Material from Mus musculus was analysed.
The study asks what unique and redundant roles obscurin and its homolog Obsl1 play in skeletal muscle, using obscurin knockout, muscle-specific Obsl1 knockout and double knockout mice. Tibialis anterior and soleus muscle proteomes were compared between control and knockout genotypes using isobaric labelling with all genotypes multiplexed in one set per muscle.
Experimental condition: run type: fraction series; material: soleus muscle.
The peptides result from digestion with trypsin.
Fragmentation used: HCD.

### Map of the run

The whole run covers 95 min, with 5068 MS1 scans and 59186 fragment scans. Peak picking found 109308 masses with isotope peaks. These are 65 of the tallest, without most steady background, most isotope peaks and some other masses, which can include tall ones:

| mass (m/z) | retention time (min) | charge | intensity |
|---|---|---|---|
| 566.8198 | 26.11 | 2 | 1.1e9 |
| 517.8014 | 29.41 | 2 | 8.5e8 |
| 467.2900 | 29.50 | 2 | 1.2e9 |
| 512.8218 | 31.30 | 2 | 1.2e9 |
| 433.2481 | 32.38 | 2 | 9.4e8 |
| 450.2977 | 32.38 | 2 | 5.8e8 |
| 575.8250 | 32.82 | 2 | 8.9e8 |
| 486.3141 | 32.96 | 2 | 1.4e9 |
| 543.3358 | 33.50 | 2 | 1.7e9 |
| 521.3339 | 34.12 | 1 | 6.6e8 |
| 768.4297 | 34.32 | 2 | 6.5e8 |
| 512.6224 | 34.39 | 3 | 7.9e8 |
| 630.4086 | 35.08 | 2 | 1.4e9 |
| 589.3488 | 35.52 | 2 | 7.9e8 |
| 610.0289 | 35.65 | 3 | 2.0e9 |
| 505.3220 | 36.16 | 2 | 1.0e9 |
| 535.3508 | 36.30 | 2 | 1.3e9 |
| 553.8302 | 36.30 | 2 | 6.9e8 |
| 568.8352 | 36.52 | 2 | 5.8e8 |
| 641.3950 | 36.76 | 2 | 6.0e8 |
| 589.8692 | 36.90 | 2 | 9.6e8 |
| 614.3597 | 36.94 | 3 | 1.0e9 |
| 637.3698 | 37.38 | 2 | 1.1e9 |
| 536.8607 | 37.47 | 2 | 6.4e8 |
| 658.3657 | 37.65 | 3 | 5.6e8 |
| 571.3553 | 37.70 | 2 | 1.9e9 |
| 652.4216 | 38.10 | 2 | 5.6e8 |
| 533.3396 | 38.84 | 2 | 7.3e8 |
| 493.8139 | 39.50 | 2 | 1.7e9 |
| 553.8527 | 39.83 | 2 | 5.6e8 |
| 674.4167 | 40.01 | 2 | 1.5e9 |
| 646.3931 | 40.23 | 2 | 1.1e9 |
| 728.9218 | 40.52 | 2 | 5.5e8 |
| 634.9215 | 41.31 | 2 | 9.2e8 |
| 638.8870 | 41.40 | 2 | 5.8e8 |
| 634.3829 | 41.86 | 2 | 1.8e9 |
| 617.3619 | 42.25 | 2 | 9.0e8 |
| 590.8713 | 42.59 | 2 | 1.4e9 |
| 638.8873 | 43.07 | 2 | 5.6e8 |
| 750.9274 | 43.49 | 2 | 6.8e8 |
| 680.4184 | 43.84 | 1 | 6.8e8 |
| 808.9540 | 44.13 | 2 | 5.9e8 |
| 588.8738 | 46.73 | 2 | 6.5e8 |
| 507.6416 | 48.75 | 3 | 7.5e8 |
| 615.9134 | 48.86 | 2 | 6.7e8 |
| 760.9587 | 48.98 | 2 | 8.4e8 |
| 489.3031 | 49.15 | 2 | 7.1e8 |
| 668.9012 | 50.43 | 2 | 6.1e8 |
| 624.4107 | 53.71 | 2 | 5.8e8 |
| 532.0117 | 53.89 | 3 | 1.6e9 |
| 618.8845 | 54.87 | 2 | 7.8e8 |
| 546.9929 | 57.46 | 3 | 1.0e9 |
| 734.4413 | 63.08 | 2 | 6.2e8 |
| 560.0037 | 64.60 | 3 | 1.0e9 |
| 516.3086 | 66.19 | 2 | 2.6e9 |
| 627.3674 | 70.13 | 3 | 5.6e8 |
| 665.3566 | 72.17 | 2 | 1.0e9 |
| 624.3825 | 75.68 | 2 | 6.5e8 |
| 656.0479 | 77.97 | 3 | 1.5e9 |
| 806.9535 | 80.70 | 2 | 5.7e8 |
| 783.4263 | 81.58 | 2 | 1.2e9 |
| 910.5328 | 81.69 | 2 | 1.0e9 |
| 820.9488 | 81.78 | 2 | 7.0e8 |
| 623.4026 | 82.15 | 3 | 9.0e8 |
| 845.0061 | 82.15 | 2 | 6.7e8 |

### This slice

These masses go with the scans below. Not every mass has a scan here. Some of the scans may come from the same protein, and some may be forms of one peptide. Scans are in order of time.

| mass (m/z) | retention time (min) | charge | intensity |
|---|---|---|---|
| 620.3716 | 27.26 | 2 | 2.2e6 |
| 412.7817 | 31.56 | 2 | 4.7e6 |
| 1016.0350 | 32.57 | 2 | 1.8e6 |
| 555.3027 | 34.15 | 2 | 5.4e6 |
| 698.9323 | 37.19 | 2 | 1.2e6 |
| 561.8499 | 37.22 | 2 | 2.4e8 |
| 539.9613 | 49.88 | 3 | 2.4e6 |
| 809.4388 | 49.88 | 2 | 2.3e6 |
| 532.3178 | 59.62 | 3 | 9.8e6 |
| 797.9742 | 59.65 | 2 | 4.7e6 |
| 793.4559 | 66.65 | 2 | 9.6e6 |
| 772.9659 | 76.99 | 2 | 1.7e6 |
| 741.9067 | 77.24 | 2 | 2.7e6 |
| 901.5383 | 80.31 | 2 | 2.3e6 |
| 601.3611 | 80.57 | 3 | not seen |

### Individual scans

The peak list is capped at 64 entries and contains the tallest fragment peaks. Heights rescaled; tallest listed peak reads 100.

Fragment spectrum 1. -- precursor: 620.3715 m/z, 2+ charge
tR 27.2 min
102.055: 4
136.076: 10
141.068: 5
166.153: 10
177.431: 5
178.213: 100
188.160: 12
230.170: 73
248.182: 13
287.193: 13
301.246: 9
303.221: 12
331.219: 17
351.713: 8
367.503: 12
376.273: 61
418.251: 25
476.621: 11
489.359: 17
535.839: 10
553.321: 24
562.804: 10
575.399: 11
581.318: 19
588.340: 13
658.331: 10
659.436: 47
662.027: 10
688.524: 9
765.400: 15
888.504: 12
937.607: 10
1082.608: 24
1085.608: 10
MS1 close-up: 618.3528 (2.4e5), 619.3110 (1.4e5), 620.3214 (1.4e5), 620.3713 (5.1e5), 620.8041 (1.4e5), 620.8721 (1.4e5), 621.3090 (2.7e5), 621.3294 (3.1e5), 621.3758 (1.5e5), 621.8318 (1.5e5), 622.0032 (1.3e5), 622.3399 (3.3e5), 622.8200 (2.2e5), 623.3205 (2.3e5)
Putative IDs:
1. [TMT6plex]-TSYPSVK[TMT6plex]	probable
Source protein: Ectonucleoside triphosphate diphosphohydrolase 1 (Entpd1, P55772)
Fragment ions: imm. Y at 136.076; intact tag at 230.170; a1+ at 303.221; b1+ at 331.219; y1+ at 376.273; b2+ at 418.251; a3+ at 553.321; b3+ at 581.318; y4+ at 659.436; b5+ at 765.400

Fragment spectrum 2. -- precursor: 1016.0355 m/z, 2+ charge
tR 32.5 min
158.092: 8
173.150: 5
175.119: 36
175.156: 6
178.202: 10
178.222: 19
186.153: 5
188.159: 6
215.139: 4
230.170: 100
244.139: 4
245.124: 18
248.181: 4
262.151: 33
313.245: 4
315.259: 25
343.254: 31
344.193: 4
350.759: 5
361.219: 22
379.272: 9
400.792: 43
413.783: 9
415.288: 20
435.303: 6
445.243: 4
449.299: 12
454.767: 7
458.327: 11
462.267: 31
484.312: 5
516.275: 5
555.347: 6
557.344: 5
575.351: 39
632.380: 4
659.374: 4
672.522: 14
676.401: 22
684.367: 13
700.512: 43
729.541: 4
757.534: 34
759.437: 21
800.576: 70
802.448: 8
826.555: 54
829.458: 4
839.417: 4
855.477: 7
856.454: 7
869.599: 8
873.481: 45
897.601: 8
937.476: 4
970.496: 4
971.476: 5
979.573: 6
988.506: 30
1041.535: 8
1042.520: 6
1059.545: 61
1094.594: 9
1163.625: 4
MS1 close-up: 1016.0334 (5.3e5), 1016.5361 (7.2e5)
Putative IDs:
1. [TMT6plex]-IK[TMT6plex]GC[Trioxidation]ADNM[Oxidation]TLTVSR	probable
Source protein: PDZ and LIM domain protein 1 (Pdlim1, O70400)
Fragment ions: y1-NH3+ at 158.092; y1+ at 175.119; intact tag at 230.170; y2-H2O+ at 244.139; y2-NH3+ at 245.124; y2+ at 262.151; a1+ at 315.259; b1+ at 343.254; y3-NH3+ at 344.193; y3+ at 361.219; y4-NH3+ at 445.243; y4+ at 462.267; y5-H2O+ at 557.344; y5+ at 575.351; y6-NH3+ at 659.374; a2+ at 672.522; y6+ at 676.401; b2+ at 700.512; a3+ at 729.541; b3+ at 757.534; y7-CH4SO+ at 759.437; y8-CH4SO+ at 873.481; y8+ at 937.476; b5+ at 979.573; y9-CH4SO+ at 988.506; y10-CH4SO+ at 1059.545; b6+ at 1094.594

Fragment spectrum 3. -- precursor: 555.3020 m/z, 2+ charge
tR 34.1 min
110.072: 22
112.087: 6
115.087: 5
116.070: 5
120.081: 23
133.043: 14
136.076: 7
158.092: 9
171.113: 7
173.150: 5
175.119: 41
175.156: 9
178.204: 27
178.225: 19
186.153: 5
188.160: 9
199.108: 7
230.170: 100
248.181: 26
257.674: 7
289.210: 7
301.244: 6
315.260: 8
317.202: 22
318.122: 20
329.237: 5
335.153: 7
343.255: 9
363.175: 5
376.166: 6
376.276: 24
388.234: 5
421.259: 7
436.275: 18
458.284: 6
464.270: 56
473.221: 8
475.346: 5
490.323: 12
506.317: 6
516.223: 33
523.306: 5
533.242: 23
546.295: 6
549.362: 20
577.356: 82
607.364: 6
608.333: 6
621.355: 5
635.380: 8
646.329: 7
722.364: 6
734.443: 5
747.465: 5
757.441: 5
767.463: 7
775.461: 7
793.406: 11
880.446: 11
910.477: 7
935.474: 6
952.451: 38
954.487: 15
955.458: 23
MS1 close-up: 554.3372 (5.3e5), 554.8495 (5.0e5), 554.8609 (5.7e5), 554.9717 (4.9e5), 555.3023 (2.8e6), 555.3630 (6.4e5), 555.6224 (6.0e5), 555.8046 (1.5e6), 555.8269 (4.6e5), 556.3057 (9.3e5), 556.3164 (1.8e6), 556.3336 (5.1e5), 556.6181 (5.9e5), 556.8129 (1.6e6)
Putative IDs:
1. [TMT6plex]-SFLPTC[Carbamidomethyl]R	probable
Source protein: Beta-2-glycoprotein 1 (Apoh, Q01339)
Fragment ions: imm. R-NH3 at 112.087; imm. F at 120.081; imm. C(cam) at 133.043; y1-NH3+ at 158.092; int(PT-CO) at 171.113; y1+ at 175.119; int(PT) at 199.108; intact tag at 230.170; a1+ at 289.210; b1+ at 317.202; y2-NH3+ at 318.122; y2+ at 335.153; a2+ at 436.275; b2+ at 464.270; y4-NH3+ at 516.223; y4+ at 533.242; precursor-H2O++ at 546.295; a3+ at 549.362; b3+ at 577.356; y5+ at 646.329; a5+ at 747.465; b5-H2O+ at 757.441; b5+ at 775.461; y6+ at 793.406; b6+ at 935.474

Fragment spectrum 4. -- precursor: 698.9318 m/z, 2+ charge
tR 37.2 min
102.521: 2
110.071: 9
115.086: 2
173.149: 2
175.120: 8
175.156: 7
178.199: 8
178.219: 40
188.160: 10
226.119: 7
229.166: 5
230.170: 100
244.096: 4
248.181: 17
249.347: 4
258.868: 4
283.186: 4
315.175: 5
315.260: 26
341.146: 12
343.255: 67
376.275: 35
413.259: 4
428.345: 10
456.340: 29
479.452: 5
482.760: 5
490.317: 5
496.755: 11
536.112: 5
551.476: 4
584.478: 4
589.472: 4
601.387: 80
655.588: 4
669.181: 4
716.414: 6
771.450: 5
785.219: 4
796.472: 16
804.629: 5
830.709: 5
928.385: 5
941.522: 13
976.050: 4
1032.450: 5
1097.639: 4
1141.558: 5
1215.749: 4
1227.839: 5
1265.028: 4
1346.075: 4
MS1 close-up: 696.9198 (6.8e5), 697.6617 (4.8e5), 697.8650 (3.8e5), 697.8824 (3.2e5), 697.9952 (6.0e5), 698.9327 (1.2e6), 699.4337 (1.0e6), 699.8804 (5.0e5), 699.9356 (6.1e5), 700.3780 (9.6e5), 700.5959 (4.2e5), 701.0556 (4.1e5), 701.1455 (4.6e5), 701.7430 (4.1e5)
Putative IDs:
1. [TMT6plex]-LLPQDPQK[TMT6plex]	favoured
Source protein: Maleylacetoacetate isomerase (Gstz1, Q9WVL0), if the peptide is right
Fragment ions: int(PQ) at 226.119; intact tag at 230.170; a1+ at 315.260; int(PQD) at 341.146; b1+ at 343.255; y1+ at 376.275; a2+ at 428.345; b2+ at 456.340; y3+ at 601.387; y4+ at 716.414; b5+ at 796.472; y6+ at 941.522

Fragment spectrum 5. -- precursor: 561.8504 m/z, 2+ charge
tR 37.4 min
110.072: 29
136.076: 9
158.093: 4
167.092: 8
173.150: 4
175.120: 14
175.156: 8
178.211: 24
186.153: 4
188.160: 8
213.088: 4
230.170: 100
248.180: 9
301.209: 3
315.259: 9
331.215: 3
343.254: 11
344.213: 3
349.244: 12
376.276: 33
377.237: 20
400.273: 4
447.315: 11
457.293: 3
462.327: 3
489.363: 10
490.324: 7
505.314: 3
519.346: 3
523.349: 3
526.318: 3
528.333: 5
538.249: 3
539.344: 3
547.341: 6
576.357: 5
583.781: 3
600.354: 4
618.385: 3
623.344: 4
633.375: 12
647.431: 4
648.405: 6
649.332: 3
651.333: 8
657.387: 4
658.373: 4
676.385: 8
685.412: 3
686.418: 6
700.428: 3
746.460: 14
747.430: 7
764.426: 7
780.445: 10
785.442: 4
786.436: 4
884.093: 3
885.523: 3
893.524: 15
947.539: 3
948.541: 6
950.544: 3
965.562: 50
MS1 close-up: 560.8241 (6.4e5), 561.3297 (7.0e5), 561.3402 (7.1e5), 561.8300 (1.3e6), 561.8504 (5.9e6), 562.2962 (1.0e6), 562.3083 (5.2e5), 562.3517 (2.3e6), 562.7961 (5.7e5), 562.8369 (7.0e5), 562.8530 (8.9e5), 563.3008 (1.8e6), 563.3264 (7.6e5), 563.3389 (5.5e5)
Putative IDs: no peptide assigned

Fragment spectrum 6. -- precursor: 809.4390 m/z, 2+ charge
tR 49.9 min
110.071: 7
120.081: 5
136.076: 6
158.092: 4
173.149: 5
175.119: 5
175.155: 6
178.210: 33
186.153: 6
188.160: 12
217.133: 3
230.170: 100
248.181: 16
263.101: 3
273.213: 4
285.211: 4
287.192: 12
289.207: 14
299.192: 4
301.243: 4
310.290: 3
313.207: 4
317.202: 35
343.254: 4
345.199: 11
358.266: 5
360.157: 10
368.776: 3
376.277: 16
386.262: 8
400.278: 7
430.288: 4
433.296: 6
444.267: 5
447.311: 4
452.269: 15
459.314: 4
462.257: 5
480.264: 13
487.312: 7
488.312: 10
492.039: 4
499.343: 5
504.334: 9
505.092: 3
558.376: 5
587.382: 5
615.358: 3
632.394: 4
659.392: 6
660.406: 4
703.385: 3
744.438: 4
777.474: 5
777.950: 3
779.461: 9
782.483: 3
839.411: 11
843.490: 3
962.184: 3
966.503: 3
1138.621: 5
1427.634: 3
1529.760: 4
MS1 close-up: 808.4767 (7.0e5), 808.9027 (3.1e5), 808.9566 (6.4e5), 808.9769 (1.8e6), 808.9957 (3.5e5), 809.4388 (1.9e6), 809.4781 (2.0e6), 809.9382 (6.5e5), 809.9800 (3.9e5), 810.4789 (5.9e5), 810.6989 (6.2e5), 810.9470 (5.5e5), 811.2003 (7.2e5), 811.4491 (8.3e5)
Putative IDs:
1. [TMT6plex]-SYPFDFQGAK[TMT6plex]	secure
Source protein: Ectonucleoside triphosphate diphosphohydrolase 1 (Entpd1, P55772)
Fragment ions: imm. F at 120.081; imm. Y at 136.076; intact tag at 230.170; a1+ at 289.207; b1+ at 317.202; y1-H2O+ at 358.266; int(PFD) at 360.157; y1+ at 376.277; y2-NH3+ at 430.288; y2+ at 447.311; a2+ at 452.269; b2-H2O+ at 462.257; b2+ at 480.264; y3-NH3+ at 487.312; y3+ at 504.334; y4-NH3+ at 615.358; y4+ at 632.394; y5+ at 779.461; b5+ at 839.411; y8+ at 1138.621

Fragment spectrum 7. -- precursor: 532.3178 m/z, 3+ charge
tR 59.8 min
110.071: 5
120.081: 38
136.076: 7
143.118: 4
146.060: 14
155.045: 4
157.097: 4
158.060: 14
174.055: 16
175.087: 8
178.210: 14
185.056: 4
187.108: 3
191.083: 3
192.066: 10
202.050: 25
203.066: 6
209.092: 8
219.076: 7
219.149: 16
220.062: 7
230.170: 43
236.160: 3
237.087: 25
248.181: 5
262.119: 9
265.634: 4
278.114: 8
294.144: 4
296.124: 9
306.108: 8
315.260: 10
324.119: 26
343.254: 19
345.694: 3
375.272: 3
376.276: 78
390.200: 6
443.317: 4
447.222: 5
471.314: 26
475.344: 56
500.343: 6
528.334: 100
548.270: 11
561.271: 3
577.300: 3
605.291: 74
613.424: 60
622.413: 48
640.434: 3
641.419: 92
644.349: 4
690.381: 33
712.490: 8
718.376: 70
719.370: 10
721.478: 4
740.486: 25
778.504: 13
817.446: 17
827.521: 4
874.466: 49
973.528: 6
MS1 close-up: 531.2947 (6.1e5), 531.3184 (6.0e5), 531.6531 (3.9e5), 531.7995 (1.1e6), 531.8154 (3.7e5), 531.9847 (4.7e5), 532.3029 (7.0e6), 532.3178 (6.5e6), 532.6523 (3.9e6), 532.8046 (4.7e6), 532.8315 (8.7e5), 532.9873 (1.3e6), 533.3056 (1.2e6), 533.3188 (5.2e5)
Putative IDs:
1. [TMT6plex]-C[Carbamidomethyl]GTGIVGVFVK[TMT6plex]	secure
Source protein: PDZ and LIM domain protein 1 (Pdlim1, O70400)
Fragment ions: imm. F at 120.081; intact tag at 230.170; y1+ at 376.276; b1+ at 390.200; b2+ at 447.222; y2+ at 475.344; b3+ at 548.270; a4+ at 577.300; b4+ at 605.291; y3+ at 622.413; a5+ at 690.381; b5+ at 718.376; y4+ at 721.478; y5+ at 778.504; b6+ at 817.446; b7+ at 874.466; b8+ at 973.528

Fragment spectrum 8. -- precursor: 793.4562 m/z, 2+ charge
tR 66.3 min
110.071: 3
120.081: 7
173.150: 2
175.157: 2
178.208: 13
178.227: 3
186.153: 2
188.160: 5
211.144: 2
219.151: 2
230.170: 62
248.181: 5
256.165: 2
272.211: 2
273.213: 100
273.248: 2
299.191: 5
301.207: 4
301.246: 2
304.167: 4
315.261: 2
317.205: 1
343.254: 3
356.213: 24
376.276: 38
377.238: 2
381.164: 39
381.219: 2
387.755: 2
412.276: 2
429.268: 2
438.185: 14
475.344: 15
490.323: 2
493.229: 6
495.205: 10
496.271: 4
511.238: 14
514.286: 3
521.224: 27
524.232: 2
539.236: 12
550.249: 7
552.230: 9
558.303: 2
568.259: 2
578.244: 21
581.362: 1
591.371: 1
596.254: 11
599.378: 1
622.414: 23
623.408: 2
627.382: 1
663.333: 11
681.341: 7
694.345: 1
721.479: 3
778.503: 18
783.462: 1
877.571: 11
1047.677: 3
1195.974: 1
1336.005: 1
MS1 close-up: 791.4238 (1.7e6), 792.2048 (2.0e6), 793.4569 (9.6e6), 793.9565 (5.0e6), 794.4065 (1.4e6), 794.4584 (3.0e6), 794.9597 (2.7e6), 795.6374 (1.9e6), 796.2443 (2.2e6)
Against scan 7, the neutral mass is about 9.03 Da lighter. Shared peaks include scan 7's y1+, y2+, y3+, y4+ and y5+. Shifted by that mass: scan 7's b1+ to 381.164, b2+ to 438.185, b3+ to 539.236, b4+ to 596.254.
Putative IDs:
1. [TMT6plex]-C[Trioxidation]GTGIVGVFVK[TMT6plex]	probable
Source protein: PDZ and LIM domain protein 1 (Pdlim1, O70400)
Fragment ions: imm. F at 120.081; intact tag at 230.170; int(VGV) at 256.165; int(GVF) at 304.167; y1+ at 376.276; b1+ at 381.164; b2+ at 438.185; y2+ at 475.344; a3+ at 511.238; b3-H2O+ at 521.224; b3+ at 539.236; a4+ at 568.259; b4-H2O+ at 578.244; b4+ at 596.254; y3+ at 622.414; y4+ at 721.479; y5+ at 778.503; y6+ at 877.571; y8+ at 1047.677

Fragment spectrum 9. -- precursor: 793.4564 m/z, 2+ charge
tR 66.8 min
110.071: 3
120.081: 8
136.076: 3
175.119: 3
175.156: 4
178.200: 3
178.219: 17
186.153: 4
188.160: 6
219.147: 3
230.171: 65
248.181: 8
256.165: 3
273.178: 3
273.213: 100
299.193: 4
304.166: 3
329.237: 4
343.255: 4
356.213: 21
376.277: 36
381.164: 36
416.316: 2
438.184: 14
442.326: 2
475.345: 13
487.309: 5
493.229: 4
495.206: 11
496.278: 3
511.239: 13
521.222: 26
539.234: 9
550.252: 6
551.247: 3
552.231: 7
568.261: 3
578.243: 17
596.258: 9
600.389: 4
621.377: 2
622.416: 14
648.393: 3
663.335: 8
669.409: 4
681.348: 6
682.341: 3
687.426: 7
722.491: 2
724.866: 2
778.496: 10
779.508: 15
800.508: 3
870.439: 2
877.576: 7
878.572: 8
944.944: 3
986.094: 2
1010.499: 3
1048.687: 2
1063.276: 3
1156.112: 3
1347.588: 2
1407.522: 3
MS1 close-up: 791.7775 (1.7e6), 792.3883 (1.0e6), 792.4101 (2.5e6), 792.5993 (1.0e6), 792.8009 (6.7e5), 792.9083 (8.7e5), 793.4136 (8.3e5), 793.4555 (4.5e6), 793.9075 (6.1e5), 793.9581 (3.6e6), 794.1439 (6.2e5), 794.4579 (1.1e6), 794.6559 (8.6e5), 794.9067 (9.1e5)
Same precursor as scan 8 and at about the same time. Recurring here: scan 8's b2+, b3+, b4+, y1+, y2+, y3+, y5+ and y6+.
Putative IDs:
1. [TMT6plex]-C[Trioxidation]GTGIVGVFVK[TMT6plex]	probable
Source protein: PDZ and LIM domain protein 1 (Pdlim1, O70400)
Fragment ions: imm. F at 120.081; intact tag at 230.171; int(VGV) at 256.165; int(GVF) at 304.166; y1+ at 376.277; b1+ at 381.164; b2+ at 438.184; y2+ at 475.345; y7-NH3++ at 487.309; a3+ at 511.239; b3-H2O+ at 521.222; b3+ at 539.234; a4+ at 568.261; b4-H2O+ at 578.243; b4+ at 596.258; y3+ at 622.416; y5+ at 778.496; y6+ at 877.576; y6+ isotope at 878.572

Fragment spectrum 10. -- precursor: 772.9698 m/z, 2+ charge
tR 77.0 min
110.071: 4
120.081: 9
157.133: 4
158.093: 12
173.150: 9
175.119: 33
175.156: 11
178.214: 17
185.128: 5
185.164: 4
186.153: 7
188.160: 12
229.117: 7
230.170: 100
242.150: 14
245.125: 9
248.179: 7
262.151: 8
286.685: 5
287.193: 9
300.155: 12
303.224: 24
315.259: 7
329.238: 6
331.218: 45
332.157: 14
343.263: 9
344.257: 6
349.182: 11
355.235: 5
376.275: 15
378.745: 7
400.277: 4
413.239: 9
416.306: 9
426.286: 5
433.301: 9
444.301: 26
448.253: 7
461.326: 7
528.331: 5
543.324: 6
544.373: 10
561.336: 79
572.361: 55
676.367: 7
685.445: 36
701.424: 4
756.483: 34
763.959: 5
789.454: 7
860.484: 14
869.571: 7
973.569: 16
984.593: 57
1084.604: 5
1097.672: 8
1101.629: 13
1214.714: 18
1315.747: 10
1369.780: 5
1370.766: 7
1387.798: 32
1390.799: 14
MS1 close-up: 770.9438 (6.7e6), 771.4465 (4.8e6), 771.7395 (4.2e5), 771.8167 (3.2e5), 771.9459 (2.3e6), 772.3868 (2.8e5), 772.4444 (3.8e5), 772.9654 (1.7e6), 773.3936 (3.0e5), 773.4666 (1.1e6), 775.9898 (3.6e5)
Putative IDs:
1. [TMT6plex]-TLQLALDLVSSR	probable
Source protein: Coatomer subunit beta (Copb1, Q9JIF7)
Fragment ions: int(LA-CO) at 157.133; y1-NH3+ at 158.093; y1+ at 175.119; int(LA) at 185.128; int(LD) at 229.117; intact tag at 230.170; int(LQ) at 242.150; y2-NH3+ at 245.125; y2+ at 262.151; int(ALD) at 300.155; a1+ at 303.224; b1+ at 331.218; y3-NH3+ at 332.157; y3+ at 349.182; int(LQL) at 355.235; int(LALD) at 413.239; a2+ at 416.306; b2+ at 444.301; y4+ at 448.253; y5-H2O+ at 543.324; y5+ at 561.336; b3+ at 572.361; y6+ at 676.367; b4+ at 685.445; b5+ at 756.483; precursor-H2O++ at 763.959; y7+ at 789.454; y8+ at 860.484; b6+ at 869.571; y9+ at 973.569; b7+ at 984.593; y10-NH3+ at 1084.604; b8+ at 1097.672; y10+ at 1101.629; y11+ at 1214.714

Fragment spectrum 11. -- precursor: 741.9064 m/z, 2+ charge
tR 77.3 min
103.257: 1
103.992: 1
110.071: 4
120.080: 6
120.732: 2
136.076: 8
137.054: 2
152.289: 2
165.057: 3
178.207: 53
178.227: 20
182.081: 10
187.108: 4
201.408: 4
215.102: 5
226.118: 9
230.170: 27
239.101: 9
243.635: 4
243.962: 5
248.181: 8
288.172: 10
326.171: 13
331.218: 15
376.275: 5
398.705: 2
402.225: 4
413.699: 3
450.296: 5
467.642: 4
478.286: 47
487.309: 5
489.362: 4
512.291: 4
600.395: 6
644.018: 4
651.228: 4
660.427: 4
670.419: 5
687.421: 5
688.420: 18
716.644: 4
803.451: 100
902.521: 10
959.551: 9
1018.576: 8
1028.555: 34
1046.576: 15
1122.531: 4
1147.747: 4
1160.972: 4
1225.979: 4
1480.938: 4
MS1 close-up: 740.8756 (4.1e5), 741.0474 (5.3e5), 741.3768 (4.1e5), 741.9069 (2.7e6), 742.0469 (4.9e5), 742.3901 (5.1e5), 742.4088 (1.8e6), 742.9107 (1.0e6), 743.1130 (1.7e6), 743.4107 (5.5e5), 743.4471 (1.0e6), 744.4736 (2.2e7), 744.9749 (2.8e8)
Putative IDs:
1. [TMT6plex]-TFPLDVGSVVGY	secure
Source protein: Prolyl endopeptidase (Prep, Q9QUR6)
Fragment ions: imm. F at 120.080; imm. Y at 136.076; y1+ at 182.081; int(SV) at 187.108; int(DV) at 215.102; intact tag at 230.170; y2+ at 239.101; int(PLD) at 326.171; b1+ at 331.218; a2+ at 450.296; b2+ at 478.286; a4+ at 660.427; b4-H2O+ at 670.419; b4+ at 688.420; b5+ at 803.451; b6+ at 902.521; b7+ at 959.551; a8+ at 1018.576; b8-H2O+ at 1028.555; b8+ at 1046.576

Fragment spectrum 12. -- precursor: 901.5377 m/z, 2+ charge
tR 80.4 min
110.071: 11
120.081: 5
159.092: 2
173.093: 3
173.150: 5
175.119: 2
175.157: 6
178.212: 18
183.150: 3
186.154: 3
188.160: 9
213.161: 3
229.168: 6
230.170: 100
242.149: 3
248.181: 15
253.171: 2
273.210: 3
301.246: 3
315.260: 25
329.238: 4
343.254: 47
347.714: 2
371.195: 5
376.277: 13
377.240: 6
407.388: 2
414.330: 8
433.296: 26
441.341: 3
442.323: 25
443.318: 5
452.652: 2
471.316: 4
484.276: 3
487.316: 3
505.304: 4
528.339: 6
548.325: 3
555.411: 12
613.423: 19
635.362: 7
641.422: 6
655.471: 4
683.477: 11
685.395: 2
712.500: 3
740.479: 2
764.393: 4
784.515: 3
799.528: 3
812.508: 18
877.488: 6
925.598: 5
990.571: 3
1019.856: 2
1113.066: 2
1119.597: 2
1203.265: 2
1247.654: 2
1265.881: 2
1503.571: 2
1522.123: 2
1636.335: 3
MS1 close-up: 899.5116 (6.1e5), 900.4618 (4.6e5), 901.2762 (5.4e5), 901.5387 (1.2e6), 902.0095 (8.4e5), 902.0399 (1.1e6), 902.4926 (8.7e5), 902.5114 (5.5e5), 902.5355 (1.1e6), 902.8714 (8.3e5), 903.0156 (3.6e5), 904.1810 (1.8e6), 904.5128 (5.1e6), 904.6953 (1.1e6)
Putative IDs:
1. [TMT6plex]-LVLQEILESDGK[TMT6plex]	secure
Source protein: PDZ and LIM domain protein 1 (Pdlim1, O70400)
Fragment ions: int(VL) at 213.161; intact tag at 230.170; int(LQ) at 242.149; a1+ at 315.260; b1+ at 343.254; int(LQE) at 371.195; y1+ at 376.277; a2+ at 414.330; y2+ at 433.296; b2+ at 442.323; int(LQEI) at 484.276; y3+ at 548.325; b3+ at 555.411; y4+ at 635.362; a4+ at 655.471; b4+ at 683.477; y5+ at 764.393; a5+ at 784.515; b5+ at 812.508; y6+ at 877.488; b6+ at 925.598; y7+ at 990.571; y8+ at 1119.597; y9+ at 1247.654

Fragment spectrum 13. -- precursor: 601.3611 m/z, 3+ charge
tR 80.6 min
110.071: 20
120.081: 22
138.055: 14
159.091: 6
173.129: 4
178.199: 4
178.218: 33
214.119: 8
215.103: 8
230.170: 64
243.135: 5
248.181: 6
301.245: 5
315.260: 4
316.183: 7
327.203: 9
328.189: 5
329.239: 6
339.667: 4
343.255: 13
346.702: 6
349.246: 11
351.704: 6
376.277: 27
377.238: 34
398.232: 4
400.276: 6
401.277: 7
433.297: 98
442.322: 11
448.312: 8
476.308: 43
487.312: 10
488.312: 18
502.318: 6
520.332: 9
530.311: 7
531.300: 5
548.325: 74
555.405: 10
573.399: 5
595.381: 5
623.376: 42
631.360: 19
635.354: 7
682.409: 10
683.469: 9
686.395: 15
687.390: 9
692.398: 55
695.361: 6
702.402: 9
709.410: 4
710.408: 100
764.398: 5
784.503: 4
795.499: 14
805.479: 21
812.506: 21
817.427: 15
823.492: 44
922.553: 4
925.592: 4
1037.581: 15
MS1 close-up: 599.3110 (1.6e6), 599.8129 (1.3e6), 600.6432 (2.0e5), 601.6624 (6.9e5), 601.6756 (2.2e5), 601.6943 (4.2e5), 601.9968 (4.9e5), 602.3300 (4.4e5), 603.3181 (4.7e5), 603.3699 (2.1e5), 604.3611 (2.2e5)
The same neutral mass as scan 12, at another charge and at about the same time. The peaks in common include scan 12's b4+, b5+, b6+, y1+, y2+, y3+, y4+ and y5+.
Putative IDs:
1. [TMT6plex]-LVLQEILESDGK[TMT6plex]	secure
Source protein: PDZ and LIM domain protein 1 (Pdlim1, O70400)
Fragment ions: intact tag at 230.170; a1+ at 315.260; b1+ at 343.255; y1+ at 376.277; y2+ at 433.297; b2+ at 442.322; y3-H2O+ at 530.311; y3-NH3+ at 531.300; y3+ at 548.325; b3+ at 555.405; y4+ at 635.354; b4+ at 683.469; y5+ at 764.398; b5+ at 812.506; b6+ at 925.592

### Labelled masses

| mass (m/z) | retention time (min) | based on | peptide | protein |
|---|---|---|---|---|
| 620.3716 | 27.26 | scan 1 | [TMT6plex]-TSYPSVK[TMT6plex] | Entpd1 |
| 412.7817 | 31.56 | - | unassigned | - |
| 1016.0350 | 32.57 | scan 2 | [TMT6plex]-IK[TMT6plex]GC[Trioxidation]ADNM[Oxidation]TLTVSR | Pdlim1 |
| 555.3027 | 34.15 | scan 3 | [TMT6plex]-SFLPTC[Carbamidomethyl]R | Apoh |
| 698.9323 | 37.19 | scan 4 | [TMT6plex]-LLPQDPQK[TMT6plex] (uncertain) | Gstz1, if the peptide is right |
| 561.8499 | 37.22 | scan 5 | unassigned | - |
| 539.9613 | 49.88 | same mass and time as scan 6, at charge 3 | [TMT6plex]-SYPFDFQGAK[TMT6plex] | Entpd1 |
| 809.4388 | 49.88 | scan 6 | [TMT6plex]-SYPFDFQGAK[TMT6plex] | Entpd1 |
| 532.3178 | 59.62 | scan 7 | [TMT6plex]-C[Carbamidomethyl]GTGIVGVFVK[TMT6plex] | Pdlim1 |
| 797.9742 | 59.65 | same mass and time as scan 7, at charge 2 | [TMT6plex]-C[Carbamidomethyl]GTGIVGVFVK[TMT6plex] | Pdlim1 |
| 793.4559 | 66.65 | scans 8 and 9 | [TMT6plex]-C[Trioxidation]GTGIVGVFVK[TMT6plex] | Pdlim1 |
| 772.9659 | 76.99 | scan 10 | [TMT6plex]-TLQLALDLVSSR | Copb1 |
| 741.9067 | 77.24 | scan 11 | [TMT6plex]-TFPLDVGSVVGY | Prep |
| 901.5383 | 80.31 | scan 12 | [TMT6plex]-LVLQEILESDGK[TMT6plex] | Pdlim1 |
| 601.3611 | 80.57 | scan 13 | [TMT6plex]-LVLQEILESDGK[TMT6plex] | Pdlim1 |

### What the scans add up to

- Scans 1 and 6: 2 peptides of Ectonucleoside triphosphate diphosphohydrolase 1 (Entpd1, P55772). These scans cover residues 158-167 and 400-406 of its 510 residues.
- Scans 2, 7, 8, 9, 12 and 13: 3 peptides of PDZ and LIM domain protein 1 (Pdlim1, O70400). These scans cover residues 70-83, 215-226 and 261-271 of its 327 residues.